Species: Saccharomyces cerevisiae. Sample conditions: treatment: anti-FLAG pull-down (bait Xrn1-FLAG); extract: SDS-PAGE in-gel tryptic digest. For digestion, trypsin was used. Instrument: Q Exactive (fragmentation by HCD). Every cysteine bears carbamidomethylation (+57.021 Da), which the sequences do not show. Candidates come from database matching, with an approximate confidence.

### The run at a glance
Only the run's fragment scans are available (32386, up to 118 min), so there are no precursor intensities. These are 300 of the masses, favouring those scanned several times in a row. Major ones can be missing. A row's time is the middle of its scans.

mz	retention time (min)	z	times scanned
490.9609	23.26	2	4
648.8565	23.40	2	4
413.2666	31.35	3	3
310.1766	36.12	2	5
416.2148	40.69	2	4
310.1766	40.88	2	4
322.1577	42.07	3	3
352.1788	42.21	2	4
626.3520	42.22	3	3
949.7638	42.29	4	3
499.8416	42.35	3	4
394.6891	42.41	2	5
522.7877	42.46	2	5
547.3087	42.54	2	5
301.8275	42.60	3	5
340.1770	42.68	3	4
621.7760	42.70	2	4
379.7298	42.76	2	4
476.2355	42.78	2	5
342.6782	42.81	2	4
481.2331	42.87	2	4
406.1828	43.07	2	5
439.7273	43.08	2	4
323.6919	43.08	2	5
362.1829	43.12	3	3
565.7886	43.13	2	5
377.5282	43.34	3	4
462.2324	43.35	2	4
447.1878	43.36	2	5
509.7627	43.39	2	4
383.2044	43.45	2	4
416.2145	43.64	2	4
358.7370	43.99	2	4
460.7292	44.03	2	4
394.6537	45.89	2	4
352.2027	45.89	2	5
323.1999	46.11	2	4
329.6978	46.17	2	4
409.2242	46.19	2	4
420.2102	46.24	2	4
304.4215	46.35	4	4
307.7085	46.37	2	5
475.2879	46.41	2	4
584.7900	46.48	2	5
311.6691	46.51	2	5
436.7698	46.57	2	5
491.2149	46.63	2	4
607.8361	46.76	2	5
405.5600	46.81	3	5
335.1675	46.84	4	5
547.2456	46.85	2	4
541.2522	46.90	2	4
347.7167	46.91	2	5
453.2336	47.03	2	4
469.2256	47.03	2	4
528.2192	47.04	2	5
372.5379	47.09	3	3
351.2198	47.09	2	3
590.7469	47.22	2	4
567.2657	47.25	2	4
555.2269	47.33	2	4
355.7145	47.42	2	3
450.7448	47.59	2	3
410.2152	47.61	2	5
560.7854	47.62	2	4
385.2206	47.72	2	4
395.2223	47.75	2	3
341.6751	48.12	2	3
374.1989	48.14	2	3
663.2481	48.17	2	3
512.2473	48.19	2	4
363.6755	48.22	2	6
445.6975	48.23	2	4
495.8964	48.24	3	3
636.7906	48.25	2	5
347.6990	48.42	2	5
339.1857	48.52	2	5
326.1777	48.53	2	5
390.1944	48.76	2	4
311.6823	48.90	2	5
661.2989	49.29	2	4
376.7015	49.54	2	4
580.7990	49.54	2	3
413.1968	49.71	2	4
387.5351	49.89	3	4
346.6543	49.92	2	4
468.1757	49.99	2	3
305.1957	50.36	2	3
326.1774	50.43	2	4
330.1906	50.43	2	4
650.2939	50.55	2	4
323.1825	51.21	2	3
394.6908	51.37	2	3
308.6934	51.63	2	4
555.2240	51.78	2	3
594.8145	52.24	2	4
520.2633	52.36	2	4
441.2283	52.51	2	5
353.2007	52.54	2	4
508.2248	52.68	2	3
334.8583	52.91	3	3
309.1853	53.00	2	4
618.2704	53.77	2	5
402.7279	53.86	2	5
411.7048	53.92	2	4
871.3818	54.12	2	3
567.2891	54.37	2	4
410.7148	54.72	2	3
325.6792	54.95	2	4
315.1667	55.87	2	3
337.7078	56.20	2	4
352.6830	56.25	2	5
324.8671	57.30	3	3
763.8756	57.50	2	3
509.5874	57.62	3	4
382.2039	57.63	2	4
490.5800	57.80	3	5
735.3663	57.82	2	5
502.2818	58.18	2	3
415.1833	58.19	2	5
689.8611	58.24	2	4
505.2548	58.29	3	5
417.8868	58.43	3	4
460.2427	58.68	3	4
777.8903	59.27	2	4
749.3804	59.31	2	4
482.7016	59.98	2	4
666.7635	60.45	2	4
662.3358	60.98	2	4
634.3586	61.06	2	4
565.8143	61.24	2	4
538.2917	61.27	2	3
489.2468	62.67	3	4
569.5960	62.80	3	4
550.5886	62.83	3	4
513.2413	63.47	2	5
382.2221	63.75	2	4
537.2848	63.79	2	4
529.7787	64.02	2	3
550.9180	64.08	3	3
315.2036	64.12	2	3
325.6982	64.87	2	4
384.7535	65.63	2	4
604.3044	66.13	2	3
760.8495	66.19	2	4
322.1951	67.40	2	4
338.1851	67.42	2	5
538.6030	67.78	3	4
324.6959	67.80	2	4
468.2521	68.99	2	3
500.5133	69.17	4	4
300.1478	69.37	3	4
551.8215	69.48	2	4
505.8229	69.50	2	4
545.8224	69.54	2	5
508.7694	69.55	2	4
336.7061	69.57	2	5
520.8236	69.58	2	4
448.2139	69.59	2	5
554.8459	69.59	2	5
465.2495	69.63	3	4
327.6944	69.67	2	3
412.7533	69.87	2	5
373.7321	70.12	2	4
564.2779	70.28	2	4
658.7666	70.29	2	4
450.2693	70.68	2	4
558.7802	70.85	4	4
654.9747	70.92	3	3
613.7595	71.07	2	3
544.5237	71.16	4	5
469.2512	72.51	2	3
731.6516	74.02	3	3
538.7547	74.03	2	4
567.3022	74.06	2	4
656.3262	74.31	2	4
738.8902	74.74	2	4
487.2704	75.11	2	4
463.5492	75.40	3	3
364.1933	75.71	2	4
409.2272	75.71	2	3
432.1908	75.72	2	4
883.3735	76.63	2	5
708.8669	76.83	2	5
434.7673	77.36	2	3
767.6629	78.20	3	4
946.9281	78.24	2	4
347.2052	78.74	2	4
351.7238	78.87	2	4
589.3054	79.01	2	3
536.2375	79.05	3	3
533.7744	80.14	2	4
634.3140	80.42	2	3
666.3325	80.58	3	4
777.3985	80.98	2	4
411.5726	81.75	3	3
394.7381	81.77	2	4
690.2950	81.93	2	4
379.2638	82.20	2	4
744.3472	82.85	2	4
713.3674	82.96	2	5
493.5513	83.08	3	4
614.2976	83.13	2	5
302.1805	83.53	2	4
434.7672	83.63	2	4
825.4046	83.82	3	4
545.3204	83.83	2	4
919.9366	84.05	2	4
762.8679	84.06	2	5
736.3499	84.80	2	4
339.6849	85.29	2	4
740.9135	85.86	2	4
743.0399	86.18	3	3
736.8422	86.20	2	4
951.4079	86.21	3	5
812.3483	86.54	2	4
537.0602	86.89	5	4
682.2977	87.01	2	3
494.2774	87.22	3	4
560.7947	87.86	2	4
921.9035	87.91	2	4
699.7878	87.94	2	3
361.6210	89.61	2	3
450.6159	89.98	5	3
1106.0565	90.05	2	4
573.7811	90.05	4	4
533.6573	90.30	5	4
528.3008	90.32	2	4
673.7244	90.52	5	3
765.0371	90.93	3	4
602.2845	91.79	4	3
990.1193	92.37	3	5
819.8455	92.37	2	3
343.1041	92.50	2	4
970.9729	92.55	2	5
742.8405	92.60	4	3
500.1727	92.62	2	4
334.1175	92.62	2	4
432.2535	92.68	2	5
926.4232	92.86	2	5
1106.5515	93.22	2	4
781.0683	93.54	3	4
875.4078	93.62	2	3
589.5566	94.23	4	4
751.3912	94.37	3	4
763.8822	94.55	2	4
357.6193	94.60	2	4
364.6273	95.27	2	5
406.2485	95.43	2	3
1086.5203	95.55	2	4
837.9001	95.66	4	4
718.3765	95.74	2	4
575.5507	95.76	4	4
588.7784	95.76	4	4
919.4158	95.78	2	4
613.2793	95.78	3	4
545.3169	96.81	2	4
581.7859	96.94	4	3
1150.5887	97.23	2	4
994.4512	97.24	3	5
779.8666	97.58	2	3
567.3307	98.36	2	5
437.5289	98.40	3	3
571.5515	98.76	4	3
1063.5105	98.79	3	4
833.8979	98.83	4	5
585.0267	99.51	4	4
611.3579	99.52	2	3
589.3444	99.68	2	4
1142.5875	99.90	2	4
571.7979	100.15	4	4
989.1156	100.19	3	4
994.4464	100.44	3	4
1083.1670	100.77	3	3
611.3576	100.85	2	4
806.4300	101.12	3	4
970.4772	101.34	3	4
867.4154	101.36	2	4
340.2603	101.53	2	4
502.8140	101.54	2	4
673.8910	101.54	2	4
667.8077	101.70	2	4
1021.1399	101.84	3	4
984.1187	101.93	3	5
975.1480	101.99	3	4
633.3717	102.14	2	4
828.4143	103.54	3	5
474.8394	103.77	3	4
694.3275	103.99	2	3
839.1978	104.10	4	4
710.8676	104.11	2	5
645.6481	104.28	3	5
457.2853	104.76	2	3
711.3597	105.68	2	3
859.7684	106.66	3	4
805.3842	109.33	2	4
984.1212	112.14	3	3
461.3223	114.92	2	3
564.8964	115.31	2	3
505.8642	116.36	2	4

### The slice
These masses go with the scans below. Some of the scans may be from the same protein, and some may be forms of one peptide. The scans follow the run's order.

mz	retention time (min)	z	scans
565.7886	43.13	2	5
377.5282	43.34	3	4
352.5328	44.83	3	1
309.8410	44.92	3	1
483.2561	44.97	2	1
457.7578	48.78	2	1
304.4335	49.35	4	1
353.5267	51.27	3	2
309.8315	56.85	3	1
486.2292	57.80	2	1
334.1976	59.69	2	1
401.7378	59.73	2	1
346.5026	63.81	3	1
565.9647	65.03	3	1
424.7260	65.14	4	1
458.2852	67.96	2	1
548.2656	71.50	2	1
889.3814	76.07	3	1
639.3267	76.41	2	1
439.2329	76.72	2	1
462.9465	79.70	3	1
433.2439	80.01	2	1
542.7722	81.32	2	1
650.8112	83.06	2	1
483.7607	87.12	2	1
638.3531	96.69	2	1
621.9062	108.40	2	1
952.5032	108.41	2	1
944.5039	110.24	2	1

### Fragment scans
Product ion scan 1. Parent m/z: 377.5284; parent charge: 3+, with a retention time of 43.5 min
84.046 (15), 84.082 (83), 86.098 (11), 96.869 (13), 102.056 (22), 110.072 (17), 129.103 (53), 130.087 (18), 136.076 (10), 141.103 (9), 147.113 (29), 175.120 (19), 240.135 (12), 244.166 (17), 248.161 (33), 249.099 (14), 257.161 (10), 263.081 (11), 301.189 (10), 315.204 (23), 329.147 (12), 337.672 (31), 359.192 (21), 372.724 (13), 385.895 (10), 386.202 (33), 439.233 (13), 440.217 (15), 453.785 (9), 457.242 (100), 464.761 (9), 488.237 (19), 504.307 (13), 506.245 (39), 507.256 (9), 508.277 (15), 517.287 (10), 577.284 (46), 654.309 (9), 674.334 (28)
Putative peptide: KQEAPAEETK
Estimated confidence: 99%
Fragment assignments:
457.24,b(4)
84.08,Imm-K-17
129.10,y(1)-18
577.28,y(5)
506.25,y(4)
248.16,y(2)
386.20,b(3)
337.67,y(6)(2+)
147.11,y(1)
674.33,y(6)
102.06,Imm-E
359.19,y(3)-18
488.24,y(4)-18
130.09,y(1)-17
440.22,b(4)-17
84.05,Imm-E-18
439.23,b(4)-18
240.14,b(2)-17
329.15,int QEA
257.16,b(2)

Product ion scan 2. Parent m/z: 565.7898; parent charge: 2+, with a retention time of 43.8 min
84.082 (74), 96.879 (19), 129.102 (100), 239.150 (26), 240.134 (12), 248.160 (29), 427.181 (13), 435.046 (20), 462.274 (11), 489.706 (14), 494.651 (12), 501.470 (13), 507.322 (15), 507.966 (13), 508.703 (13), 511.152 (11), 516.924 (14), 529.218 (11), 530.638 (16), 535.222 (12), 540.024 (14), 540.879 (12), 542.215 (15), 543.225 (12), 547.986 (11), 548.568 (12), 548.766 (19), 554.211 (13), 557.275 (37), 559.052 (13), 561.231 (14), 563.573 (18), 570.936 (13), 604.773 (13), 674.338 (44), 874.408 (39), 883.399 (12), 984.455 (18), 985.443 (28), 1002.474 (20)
Putative peptide: KQEAPAEETK
Estimated confidence: 99%
Fragment assignments:
129.10,y(1)-18
84.08,Imm-K-17
674.34,y(6)
874.41,y(8)
557.28,precursor-17(2+)
248.16,y(2)
985.44,y(9)-17
239.15,b(2)-18
1002.47,y(9)
984.46,b(9)
427.18,int PAEE
240.13,b(2)-17
883.40,b(8)

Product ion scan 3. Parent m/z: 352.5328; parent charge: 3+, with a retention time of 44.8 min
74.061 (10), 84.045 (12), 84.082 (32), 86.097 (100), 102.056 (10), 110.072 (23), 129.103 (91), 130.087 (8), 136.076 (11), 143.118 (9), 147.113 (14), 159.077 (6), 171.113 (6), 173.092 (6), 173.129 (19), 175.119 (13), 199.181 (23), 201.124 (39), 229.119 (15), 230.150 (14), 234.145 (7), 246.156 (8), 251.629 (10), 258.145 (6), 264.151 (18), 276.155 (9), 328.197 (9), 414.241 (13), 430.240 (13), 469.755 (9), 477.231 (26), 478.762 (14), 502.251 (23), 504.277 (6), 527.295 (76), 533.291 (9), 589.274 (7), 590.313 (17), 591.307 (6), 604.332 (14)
Putative peptide: VEATKPPASR
Estimated confidence: 99%
Fragment assignments:
527.30,y(5)
201.12,a(2)
84.08,Imm-K-17
264.15,y(5)(2+)
229.12,b(2)
478.76,y(9)(2+)
430.24,y(4)
414.24,y(8)(2+)
175.12,y(1)
84.05,Imm-E-18
74.06,Imm-T
102.06,Imm-E
469.76,y(9)-18(2+)
328.20,y(6)(2+)

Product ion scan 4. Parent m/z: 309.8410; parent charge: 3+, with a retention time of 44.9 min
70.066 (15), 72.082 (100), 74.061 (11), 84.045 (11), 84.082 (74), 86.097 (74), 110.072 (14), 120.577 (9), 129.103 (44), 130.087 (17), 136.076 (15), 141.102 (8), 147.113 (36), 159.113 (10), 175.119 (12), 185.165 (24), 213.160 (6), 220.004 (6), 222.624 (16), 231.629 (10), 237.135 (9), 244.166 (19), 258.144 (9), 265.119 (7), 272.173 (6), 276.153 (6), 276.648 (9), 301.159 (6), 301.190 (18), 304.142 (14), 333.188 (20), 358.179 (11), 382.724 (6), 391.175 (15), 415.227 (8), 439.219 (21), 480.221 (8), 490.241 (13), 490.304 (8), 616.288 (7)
Putative peptide: VLVHM[+15.9949]GQK
Estimated confidence: 90%
Fragment assignments:
72.08,Imm-V
86.10,Imm-L/I
84.08,Imm-K-17
129.10,y(1)-18
147.11,y(1)
185.17,a(2)
130.09,y(1)-17
110.07,Imm-H
74.06,y(1)(2+)
358.18,y(6)(2+)
84.05,Imm-Q-17
237.14,int VH
258.14,y(2)-17
616.29,y(5)
213.16,b(2)

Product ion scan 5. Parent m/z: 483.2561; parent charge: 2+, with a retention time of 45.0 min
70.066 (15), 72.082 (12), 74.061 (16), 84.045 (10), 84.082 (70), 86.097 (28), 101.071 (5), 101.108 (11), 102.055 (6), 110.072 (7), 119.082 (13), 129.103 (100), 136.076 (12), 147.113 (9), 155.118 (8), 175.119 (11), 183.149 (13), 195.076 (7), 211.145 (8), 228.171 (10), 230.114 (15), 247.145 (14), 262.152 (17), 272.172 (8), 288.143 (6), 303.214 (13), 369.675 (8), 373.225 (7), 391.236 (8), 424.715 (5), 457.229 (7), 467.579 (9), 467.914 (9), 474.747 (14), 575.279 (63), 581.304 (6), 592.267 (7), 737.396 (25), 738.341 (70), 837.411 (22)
Putative peptide: KVYPSESR
Estimated confidence: 99%
Fragment assignments:
84.08,Imm-K-17
738.34,y(6)
575.28,y(5)
837.41,y(7)
262.15,y(2)
70.07,Imm-P
474.75,precursor-17(2+)
72.08,Imm-V
136.08,Imm-Y
175.12,y(1)
101.11,a(1)
84.05,Imm-E-18
228.17,b(2)
211.15,b(2)-17
391.24,b(3)
369.68,y(6)(2+)
373.23,b(3)-18
288.14,y(5)(2+)
102.06,Imm-E

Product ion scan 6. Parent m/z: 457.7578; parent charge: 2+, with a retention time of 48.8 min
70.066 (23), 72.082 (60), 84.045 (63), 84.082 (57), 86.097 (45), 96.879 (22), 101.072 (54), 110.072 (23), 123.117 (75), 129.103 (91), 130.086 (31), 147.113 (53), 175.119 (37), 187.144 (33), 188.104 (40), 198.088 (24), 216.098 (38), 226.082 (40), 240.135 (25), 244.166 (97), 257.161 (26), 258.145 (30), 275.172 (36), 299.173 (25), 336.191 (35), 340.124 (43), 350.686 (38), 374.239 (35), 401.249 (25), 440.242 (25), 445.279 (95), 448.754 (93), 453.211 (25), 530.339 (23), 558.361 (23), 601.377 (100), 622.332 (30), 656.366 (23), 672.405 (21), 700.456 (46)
Putative peptide: QNNIAVQK
Estimated confidence: 99%
Fragment assignments:
445.28,y(4)
448.75,precursor-18(2+)
129.10,y(1)-18
84.05,Imm-Q-17
72.08,Imm-V
84.08,Imm-K-17
101.07,a(1)
147.11,y(1)
86.10,Imm-L/I
340.12,b(3)-17
226.08,b(2)-17
275.17,y(2)
374.24,y(3)
130.09,y(1)-17
258.15,y(2)-17
622.33,b(6)-18
257.16,y(2)-18
299.17,int NIA
453.21,b(4)-17
558.36,y(5)
672.41,y(6)

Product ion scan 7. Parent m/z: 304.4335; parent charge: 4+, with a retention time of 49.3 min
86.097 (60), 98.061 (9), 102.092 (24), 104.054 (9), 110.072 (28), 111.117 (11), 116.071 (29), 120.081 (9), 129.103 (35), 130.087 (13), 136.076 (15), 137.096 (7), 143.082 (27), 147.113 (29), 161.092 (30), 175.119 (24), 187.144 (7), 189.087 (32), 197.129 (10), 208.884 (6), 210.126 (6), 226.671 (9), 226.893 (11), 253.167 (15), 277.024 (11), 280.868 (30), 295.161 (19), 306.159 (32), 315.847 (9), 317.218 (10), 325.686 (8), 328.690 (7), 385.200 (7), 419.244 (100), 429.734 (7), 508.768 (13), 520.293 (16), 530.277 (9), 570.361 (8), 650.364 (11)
Putative peptide: IRPLTETEKK
Estimated confidence: 60%
Fragment assignments:
86.10,Imm-L/I
129.10,y(1)-18
147.11,y(1)
175.12,b(3)-18(2+)
253.17,b(2)-17
130.09,y(1)-17
315.85,y(8)(3+)

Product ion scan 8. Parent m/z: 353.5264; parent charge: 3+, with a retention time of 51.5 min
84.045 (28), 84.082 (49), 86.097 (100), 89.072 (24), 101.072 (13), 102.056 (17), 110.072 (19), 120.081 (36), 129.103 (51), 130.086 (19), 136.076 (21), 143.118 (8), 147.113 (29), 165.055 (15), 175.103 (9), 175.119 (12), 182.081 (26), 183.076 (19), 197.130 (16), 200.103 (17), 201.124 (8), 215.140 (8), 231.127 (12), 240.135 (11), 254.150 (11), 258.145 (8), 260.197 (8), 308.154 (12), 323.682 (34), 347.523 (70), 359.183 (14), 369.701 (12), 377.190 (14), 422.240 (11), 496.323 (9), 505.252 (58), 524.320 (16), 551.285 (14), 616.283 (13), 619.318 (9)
Putative peptide: EKHIEFQK
Estimated confidence: 99%
Fragment assignments:
86.10,Imm-L/I
347.52,precursor-18(3+)
129.10,y(1)-18
84.08,Imm-K-17
120.08,Imm-F
323.68,y(5)-18(2+)
147.11,y(1)
84.05,Imm-E-18
130.09,y(1)-17
110.07,Imm-H
102.06,a(1)
377.19,b(3)-18
551.29,y(4)
101.07,Imm-Q
422.24,y(3)
240.14,b(2)-18
619.32,b(5)-18
258.15,b(2)

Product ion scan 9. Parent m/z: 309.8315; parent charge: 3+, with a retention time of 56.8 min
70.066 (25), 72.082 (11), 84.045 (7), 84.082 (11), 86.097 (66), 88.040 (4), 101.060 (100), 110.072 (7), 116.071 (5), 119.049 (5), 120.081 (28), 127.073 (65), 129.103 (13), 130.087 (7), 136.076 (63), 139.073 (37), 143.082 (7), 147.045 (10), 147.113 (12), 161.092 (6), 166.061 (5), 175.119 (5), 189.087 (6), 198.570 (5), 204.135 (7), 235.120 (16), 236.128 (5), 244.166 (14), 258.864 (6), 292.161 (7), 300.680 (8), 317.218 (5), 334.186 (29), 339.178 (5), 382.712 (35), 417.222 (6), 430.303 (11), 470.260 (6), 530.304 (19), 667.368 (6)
Putative peptide: YPHLQNR
Estimated confidence: 99%
Fragment assignments:
86.10,Imm-L/I
136.08,Imm-Y
382.71,y(6)(2+)
334.19,y(5)(2+)
70.07,Imm-P
530.30,y(4)
84.05,Imm-Q-17
110.07,Imm-H
667.37,y(5)
417.22,y(3)
175.12,y(1)

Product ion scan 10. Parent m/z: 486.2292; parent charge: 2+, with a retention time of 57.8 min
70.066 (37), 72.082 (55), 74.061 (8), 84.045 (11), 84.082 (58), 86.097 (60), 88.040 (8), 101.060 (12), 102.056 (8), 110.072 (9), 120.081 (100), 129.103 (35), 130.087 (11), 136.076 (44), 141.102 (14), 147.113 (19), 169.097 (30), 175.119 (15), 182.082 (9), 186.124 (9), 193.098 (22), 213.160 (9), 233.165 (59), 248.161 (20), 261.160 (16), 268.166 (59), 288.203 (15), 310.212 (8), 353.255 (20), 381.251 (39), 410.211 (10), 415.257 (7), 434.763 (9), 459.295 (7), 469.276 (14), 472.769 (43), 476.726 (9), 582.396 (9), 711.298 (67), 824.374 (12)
Putative peptide: FLSCTDTK
Estimated confidence: 99%
Fragment assignments:
120.08,Imm-F
711.30,y(6)
86.10,Imm-L/I
233.17,a(2)
84.08,Imm-K-17
129.10,y(1)-18
248.16,y(2)
147.11,y(1)
261.16,b(2)
824.37,y(7)
130.09,y(1)-17
74.06,Imm-T
88.04,Imm-D

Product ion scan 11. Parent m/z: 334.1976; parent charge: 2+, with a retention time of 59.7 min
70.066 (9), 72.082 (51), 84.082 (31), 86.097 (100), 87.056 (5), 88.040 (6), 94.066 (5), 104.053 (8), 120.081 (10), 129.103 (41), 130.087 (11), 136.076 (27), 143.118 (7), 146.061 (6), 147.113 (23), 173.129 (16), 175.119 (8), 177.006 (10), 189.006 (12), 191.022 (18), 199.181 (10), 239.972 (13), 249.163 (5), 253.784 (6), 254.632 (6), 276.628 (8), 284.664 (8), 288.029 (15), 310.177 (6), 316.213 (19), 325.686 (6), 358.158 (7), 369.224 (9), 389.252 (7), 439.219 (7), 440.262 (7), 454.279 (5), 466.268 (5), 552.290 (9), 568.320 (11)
Putative peptide: unidentified

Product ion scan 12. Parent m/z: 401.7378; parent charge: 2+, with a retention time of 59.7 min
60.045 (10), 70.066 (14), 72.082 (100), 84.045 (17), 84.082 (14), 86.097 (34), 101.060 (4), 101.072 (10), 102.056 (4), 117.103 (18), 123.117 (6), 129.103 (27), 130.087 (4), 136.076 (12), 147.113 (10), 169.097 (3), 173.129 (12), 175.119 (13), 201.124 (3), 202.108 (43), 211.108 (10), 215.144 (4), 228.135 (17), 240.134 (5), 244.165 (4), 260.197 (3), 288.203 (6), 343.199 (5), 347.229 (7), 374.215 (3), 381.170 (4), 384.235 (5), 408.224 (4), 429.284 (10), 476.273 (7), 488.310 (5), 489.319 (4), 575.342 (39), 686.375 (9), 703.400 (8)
Putative peptide: VQVESLK
Estimated confidence: 99%
Fragment assignments:
72.08,Imm-V
575.34,y(5)
86.10,Imm-L/I
129.10,y(1)-18
228.14,b(2)
84.05,Imm-E-18
84.08,Imm-K-17
173.13,int SL-28
147.11,y(1)
101.07,Imm-Q
211.11,b(2)-17
60.05,Imm-S
686.38,y(6)-17
703.40,y(6)
476.27,y(4)
347.23,y(3)
343.20,y(6)-18(2+)
130.09,y(1)-17
102.06,Imm-E
201.12,int SL
260.20,y(2)

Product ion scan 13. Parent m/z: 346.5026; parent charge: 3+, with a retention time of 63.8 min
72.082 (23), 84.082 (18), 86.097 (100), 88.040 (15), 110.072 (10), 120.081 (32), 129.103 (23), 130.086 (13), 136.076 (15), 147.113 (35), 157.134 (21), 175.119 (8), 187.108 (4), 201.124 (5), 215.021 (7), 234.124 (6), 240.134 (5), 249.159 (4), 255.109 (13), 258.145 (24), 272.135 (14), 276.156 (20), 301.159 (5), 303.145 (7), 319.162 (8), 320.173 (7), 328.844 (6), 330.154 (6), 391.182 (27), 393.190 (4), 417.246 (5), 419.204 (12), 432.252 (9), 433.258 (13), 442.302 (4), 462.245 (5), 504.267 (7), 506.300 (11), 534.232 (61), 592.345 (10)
Putative peptide: DRFDIDEK
Estimated confidence: 99%
Fragment assignments:
86.10,Imm-L/I
534.23,b(4)
147.11,y(1)
120.08,Imm-F
391.18,y(3)
258.15,y(2)-18
129.10,y(1)-18
276.16,y(2)
84.08,Imm-K-17
88.04,a(1)
272.14,b(2)
255.11,b(2)-17
130.09,y(1)-17
419.20,b(3)
504.27,y(4)

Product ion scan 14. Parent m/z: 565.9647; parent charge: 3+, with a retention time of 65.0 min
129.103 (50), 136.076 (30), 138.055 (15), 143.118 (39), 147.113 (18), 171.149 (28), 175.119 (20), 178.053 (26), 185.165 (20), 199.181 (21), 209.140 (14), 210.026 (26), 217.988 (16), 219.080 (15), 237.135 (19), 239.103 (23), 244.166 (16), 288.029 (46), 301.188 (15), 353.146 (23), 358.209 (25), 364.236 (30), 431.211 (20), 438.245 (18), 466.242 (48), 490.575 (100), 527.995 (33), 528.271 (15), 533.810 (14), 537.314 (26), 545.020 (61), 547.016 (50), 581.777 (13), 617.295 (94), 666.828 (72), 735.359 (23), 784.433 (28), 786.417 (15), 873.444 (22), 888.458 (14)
Putative peptide: LLHVAVSDSNDDVRR
Estimated confidence: 90%
Fragment assignments:
490.58,y(13)(3+)
617.30,y(11)(2+)
666.83,y(12)(2+)
364.24,b(3)
735.36,y(13)(2+)
199.18,a(2)
175.12,y(1)
431.21,y(7)(2+)
528.27,y(14)(3+)
581.78,y(10)(2+)

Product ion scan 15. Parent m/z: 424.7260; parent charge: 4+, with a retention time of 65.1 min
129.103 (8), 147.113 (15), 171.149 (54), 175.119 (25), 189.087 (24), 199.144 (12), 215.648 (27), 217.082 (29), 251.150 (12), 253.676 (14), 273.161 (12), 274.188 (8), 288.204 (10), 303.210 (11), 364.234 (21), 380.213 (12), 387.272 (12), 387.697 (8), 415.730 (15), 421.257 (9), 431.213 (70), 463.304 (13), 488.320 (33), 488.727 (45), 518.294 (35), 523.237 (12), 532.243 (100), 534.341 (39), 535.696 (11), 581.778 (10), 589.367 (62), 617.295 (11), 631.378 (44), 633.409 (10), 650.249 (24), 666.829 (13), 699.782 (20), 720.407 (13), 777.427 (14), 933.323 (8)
Same neutral mass as scan 14, at another charge and at about the same time. Shared peaks include that scan's b(3), y(1), y(7)(2+), y(10)(2+), y(11)(2+) and y(12)(2+).
Putative peptide: LLHVAVSDSNDDVRR
Estimated confidence: 99%
Fragment assignments:
532.24,y(9)(2+)
431.21,y(7)(2+)
488.73,y(8)(2+)
534.34,b(5)
215.65,y(3)(2+)
175.12,y(1)
364.23,b(3)
666.83,y(12)(2+)
463.30,b(4)
523.24,y(9)-18(2+)
251.15,int LH
273.16,y(4)(2+)
617.30,y(11)(2+)
581.78,y(10)(2+)
633.41,b(6)
421.26,int LHVA
387.70,y(6)(2+)

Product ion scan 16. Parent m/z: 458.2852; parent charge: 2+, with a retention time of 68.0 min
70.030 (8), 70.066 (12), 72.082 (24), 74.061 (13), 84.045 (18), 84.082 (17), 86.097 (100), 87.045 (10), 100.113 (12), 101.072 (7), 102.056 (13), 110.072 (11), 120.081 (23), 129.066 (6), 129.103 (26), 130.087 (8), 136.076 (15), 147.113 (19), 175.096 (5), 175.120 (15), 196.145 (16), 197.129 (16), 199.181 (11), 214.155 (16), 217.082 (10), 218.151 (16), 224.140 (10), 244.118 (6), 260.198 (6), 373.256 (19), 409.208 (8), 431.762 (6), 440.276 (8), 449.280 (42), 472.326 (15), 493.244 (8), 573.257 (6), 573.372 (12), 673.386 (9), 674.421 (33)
Putative peptide: QLTTVVVR
Estimated confidence: 99%
Fragment assignments:
86.10,Imm-L/I
449.28,precursor-18(2+)
674.42,y(6)
72.08,Imm-V
373.26,y(3)
84.05,Imm-Q-17
214.16,a(2)
175.12,y(1)
472.33,y(4)
74.06,Imm-T
573.37,y(5)
224.14,b(2)-18
101.07,a(1)

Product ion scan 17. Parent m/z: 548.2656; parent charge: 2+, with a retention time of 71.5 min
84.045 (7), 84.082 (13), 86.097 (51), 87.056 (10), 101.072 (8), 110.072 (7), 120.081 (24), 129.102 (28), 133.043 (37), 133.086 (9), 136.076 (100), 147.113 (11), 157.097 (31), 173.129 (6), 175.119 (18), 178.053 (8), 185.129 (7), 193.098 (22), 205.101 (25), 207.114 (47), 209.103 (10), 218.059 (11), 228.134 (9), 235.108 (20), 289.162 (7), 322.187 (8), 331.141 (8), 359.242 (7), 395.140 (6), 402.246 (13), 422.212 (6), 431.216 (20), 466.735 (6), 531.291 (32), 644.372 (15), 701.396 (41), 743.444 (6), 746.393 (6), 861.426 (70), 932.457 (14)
Putative peptide: YACGIELNR
Estimated confidence: 99%
Fragment assignments:
136.08,Imm-Y
861.43,y(7)
86.10,Imm-L/I
207.11,a(2)
701.40,y(6)
133.04,Imm-C(cam)
531.29,y(4)
431.22,y(7)(2+)
235.11,b(2)
175.12,y(1)
644.37,y(5)
932.46,y(8)
402.25,y(3)
218.06,int CG
87.06,Imm-N
228.13,int LN
289.16,y(2)
84.05,Imm-E-18
422.21,y(7)-18(2+)
395.14,b(3)
466.74,y(8)(2+)

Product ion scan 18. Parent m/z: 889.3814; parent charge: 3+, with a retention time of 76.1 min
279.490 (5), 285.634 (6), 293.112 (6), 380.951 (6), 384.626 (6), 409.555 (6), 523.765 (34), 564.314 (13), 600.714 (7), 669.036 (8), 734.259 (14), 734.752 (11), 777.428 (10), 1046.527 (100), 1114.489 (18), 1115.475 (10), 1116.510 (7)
Putative peptide: none found

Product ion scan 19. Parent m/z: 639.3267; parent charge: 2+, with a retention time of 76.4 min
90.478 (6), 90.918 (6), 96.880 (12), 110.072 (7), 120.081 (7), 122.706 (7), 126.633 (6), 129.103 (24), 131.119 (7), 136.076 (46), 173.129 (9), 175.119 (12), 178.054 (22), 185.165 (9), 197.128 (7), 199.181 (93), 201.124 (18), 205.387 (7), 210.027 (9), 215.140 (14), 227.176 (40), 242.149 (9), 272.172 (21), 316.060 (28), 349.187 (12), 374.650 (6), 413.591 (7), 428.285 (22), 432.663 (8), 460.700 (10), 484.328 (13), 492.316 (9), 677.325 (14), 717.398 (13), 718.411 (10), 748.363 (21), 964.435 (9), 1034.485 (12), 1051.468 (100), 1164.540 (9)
Putative peptide: IISSEAFEEPR
Estimated confidence: 99%
Fragment assignments:
1051.47,y(9)
199.18,a(2)
227.18,b(2)
272.17,y(2)
748.36,y(6)
201.12,int IS
677.33,y(5)
175.12,y(1)
173.13,int IS-28
964.44,y(8)
120.08,Imm-F

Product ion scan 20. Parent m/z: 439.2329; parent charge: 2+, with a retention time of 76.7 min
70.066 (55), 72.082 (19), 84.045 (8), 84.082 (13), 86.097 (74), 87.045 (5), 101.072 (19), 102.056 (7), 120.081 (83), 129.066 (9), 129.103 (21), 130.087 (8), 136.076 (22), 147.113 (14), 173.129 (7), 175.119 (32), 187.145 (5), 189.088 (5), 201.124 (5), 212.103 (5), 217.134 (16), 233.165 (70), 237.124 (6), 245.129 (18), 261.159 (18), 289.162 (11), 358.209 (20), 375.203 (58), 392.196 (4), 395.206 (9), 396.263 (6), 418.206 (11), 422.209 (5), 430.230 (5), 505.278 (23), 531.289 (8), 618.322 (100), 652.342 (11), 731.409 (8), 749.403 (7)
Putative peptide: GAPFFPNK
Estimated confidence: 99%
Fragment assignments:
120.08,Imm-F
375.20,y(6)(2+)
70.07,Imm-P
505.28,y(4)
129.10,y(1)-18
358.21,y(3)
101.07,a(2)
261.16,y(2)
147.11,y(1)
84.08,Imm-K-17
652.34,y(5)
129.07,b(2)
130.09,y(1)-17
749.40,y(6)
430.23,precursor-18(2+)
392.20,int PFF

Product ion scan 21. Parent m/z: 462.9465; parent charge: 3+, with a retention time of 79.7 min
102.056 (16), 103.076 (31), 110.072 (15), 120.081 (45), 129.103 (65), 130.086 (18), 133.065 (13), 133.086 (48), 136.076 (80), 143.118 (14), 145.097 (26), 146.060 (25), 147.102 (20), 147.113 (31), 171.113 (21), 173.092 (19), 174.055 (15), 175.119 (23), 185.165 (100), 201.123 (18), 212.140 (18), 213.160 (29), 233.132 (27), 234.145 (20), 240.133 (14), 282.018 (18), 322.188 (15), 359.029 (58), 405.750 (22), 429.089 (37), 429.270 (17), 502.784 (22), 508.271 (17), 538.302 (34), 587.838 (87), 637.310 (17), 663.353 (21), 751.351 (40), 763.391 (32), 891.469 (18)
Putative peptide: VIVALKDDVSLSK
Estimated confidence: 99%
Fragment assignments:
185.17,a(2)
587.84,y(11)(2+)
129.10,y(1)-18
538.30,y(10)(2+)
763.39,y(7)
147.11,y(1)
213.16,b(2)
502.78,y(9)(2+)
234.15,y(2)
891.47,y(8)
130.09,y(1)-17

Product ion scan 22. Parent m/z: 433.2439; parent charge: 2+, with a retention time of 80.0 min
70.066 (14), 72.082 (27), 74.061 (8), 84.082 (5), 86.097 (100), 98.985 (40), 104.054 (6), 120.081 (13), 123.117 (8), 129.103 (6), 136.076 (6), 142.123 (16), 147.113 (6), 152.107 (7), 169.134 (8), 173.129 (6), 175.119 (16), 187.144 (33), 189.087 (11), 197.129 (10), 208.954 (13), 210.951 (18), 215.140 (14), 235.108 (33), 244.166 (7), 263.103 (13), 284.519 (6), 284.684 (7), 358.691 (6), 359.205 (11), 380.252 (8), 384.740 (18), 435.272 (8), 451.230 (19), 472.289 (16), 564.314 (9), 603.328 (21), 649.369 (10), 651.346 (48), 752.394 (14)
Putative peptide: LTSIFER
Estimated confidence: 99%
Fragment assignments:
86.10,Imm-L/I
651.35,y(5)
187.14,a(2)
451.23,y(3)
175.12,y(1)
752.39,y(6)
215.14,b(2)
120.08,Imm-F
189.09,int TS
197.13,b(2)-18
564.31,y(4)
74.06,Imm-T

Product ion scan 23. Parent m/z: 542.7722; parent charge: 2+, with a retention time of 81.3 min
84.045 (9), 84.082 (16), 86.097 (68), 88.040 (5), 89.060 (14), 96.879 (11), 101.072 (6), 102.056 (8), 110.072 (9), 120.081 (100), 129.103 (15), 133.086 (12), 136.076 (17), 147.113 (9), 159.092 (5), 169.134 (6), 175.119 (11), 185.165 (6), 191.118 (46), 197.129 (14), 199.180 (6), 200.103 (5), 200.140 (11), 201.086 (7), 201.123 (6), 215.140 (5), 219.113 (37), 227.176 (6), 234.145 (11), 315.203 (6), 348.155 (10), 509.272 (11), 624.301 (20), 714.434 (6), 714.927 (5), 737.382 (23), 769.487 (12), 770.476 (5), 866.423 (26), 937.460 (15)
Putative peptide: FAEIDFQSK
Estimated confidence: 99%
Fragment assignments:
120.08,Imm-F
86.10,Imm-L/I
191.12,a(2)
219.11,b(2)
866.42,y(7)
737.38,y(6)
624.30,y(5)
84.08,Imm-K-17
937.46,y(8)
129.10,y(1)-18
234.15,y(2)
509.27,y(4)
348.16,b(3)
147.11,y(1)
84.05,Imm-E-18
102.06,Imm-E
201.09,int AE
101.07,Imm-Q
88.04,Imm-D

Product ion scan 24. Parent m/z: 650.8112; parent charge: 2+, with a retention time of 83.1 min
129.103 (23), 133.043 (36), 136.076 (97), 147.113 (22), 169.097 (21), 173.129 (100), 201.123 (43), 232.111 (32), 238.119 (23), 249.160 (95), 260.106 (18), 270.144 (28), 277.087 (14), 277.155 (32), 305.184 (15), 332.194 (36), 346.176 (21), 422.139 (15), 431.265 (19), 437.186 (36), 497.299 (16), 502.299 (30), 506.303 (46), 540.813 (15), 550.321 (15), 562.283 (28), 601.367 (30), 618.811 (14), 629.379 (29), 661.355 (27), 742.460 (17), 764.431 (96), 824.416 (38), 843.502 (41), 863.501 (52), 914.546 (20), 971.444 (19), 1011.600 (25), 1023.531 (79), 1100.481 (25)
Putative peptide: SIEM[+15.9949]YVQEASK
Estimated confidence: 99%
Fragment assignments:
173.13,a(2)
136.08,Imm-Y
201.12,b(2)
824.42,y(7)
562.28,y(5)
661.36,y(6)
1100.48,y(9)
129.10,y(1)-18
147.11,y(1)
971.44,y(8)
305.18,y(3)
618.81,precursor-64(2+)
Apparently also in the isolation window: LYCVYVAVGQK, charge 2, m/z 650.34; its peaks: b(2) 277.16, y(3) 332.19, y(4) 431.27, b(3) 437.19, y(5) 502.30, y(6) 601.37, y(7) 764.43, y(8) 863.50, y(9) 1023.53

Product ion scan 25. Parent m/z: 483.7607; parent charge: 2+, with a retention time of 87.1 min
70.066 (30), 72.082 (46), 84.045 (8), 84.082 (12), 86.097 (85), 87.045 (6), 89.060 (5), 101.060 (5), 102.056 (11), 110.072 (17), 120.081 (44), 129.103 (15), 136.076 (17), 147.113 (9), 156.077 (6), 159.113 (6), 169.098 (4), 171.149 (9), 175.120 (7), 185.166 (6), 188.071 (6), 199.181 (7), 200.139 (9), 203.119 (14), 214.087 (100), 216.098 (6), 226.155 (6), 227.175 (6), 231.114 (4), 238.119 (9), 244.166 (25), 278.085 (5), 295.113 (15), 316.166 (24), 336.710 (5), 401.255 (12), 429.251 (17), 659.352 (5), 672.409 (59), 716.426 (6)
Putative peptide: FM[+15.9949]PAFLPK
Estimated confidence: 90%
Fragment assignments:
86.10,Imm-L/I
672.41,y(6)
120.08,Imm-F
70.07,Imm-P
244.17,y(2)
316.17,int PAF
429.25,int PAFL
295.11,b(2)
129.10,y(1)-18
84.08,Imm-K-17
147.11,y(1)
226.16,y(2)-18
659.35,b(6)-64
336.71,y(6)(2+)
231.11,b(2)-64

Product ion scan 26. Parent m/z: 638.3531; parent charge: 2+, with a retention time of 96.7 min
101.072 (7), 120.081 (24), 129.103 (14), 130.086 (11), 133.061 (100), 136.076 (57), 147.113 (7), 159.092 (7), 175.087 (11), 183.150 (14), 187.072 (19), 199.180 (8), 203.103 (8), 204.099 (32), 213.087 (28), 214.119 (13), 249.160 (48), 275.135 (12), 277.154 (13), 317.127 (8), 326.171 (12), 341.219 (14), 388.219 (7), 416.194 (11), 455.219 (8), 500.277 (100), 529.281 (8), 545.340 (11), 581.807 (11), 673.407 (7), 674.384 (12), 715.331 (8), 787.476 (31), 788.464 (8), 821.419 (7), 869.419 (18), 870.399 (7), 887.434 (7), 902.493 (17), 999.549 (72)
Putative peptide: IYPDLESVIAR
Estimated confidence: 99%
Fragment assignments:
500.28,y(9)(2+)
999.55,y(9)
136.08,Imm-Y
249.16,a(2)
787.48,y(7)
213.09,int PD
902.49,y(8)
277.15,b(2)
674.38,y(6)
326.17,int PDL
581.81,y(10)(2+)
545.34,y(5)

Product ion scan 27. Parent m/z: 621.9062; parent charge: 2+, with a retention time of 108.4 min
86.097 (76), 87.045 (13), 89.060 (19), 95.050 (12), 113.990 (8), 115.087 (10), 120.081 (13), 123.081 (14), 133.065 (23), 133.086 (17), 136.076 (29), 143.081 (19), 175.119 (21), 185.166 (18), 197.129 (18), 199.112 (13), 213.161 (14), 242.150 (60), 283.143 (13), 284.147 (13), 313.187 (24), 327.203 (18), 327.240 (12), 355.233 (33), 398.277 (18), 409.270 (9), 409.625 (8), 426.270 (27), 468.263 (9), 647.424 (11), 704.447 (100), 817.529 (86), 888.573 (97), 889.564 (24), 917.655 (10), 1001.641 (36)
Putative peptide: AAVIALGFVLLR
Estimated confidence: 90%
Fragment assignments:
704.45,y(6)
888.57,y(8)
817.53,y(7)
86.10,Imm-L/I
242.15,b(3)
1001.64,y(9)
355.23,b(4)
426.27,b(5)
175.12,y(1)
143.08,b(2)
398.28,a(5)
185.17,int VI-28
213.16,int VI
120.08,Imm-F
327.24,a(4)
647.42,y(5)
115.09,a(2)
409.27,y(7)(2+)

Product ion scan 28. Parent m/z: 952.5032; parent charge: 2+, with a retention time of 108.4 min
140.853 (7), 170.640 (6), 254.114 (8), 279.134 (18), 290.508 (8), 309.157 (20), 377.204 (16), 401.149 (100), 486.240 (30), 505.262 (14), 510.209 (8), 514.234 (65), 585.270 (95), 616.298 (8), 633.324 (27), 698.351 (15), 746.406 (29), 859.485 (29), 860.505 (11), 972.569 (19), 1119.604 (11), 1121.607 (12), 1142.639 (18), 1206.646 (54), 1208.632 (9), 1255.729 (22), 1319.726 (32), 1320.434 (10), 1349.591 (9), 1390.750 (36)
Putative peptide: [-17.0265]-QAAM[+15.9949]IALSM[+15.9949]ILIQQTEK
Estimated confidence: 99%
Fragment assignments:
401.15,b(4)
585.27,b(6)
514.23,b(5)
1206.65,y(10)
1390.75,y(12)
1319.73,y(11)
486.24,a(5)
746.41,y(6)
859.49,y(7)
633.32,y(5)
1255.73,y(11)-64
972.57,y(8)
1142.64,y(10)-64
377.20,y(3)
698.35,b(7)
505.26,y(4)
1119.60,y(9)
616.30,y(5)-17
254.11,b(3)

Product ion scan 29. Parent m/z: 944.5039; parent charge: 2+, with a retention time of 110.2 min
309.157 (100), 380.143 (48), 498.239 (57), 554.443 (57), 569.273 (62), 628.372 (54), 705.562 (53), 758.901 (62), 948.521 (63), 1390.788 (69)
Putative peptide: [-17.0265]-QAAMIALSM[+15.9949]ILIQQTEK
Estimated confidence: 60%
Fragment assignments:
1390.79,y(12)
569.27,b(6)
498.24,b(5)

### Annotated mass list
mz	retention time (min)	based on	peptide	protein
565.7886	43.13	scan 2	KQEAPAEETK	LAT1
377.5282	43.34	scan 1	KQEAPAEETK	LAT1
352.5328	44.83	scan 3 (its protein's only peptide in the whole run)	VEATKPPASR	SPB1 (rests on one peptide)
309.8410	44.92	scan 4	VLVHM[+15.9949]GQK	SQT1
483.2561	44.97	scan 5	KVYPSESR	RPA135
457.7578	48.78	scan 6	QNNIAVQK	NIP1
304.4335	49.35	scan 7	IRPLTETEKK (uncertain)	NOC3, if the peptide is right
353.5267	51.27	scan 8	EKHIEFQK	SAH1
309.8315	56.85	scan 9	YPHLQNR	RPA135
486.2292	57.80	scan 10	FLSCTDTK	IPI3
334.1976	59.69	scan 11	no label	-
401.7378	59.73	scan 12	VQVESLK	NIP1
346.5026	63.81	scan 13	DRFDIDEK	RPN2
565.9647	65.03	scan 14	LLHVAVSDSNDDVRR	RPN2
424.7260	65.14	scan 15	LLHVAVSDSNDDVRR	RPN2
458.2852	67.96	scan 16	QLTTVVVR	MSN5
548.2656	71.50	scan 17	YACGIELNR	MSN5
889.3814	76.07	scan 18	no label	-
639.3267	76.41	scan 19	IISSEAFEEPR	VID27
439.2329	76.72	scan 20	GAPFFPNK	NOC4
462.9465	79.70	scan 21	VIVALKDDVSLSK	VID27
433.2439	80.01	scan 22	LTSIFER	RPN2
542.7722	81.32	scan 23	FAEIDFQSK	MSN5
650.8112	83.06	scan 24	SIEM[+15.9949]YVQEASK	RPN2
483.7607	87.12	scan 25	FM[+15.9949]PAFLPK	MSN5
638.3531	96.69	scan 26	IYPDLESVIAR	MSN5
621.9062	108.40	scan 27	AAVIALGFVLLR	RPN2
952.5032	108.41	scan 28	[-17.0265]-QAAM[+15.9949]IALSM[+15.9949]ILIQQTEK	RPN2
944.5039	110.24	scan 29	[-17.0265]-QAAMIALSM[+15.9949]ILIQQTEK (uncertain)	RPN2, if the peptide is right

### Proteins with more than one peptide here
- Scans 5 and 9: 2 peptides of DNA-directed RNA polymerase I subunit RPA135 (RPA135, P22138). These scans cover residues 120-127 and 317-323 of its 1203 residues.
- Scans 6 and 12: 2 peptides of Eukaryotic translation initiation factor 3 subunit C (NIP1, P32497). These scans cover residues 493-500 and 717-723 of its 812 residues.
- Scans 13, 14, 15, 22, 24, 27 and 28: 6 peptides of 26S proteasome regulatory subunit RPN2 (RPN2, P32565). These scans cover residues 87-94, 105-115, 133-139, 571-597 and 654-670 of its 945 residues. Scan 29 may belong here too.
- Scans 16, 17, 23, 25 and 26: 5 peptides of Protein MSN5 (MSN5, P52918). These scans cover residues 431-439, 614-622, 634-644, 938-945 and 989-996 of its 1224 residues.
- Scans 19 and 21: 2 peptides of Vacuolar import and degradation protein 27 (VID27, P40157). These scans cover residues 403-413 and 747-759 of its 782 residues.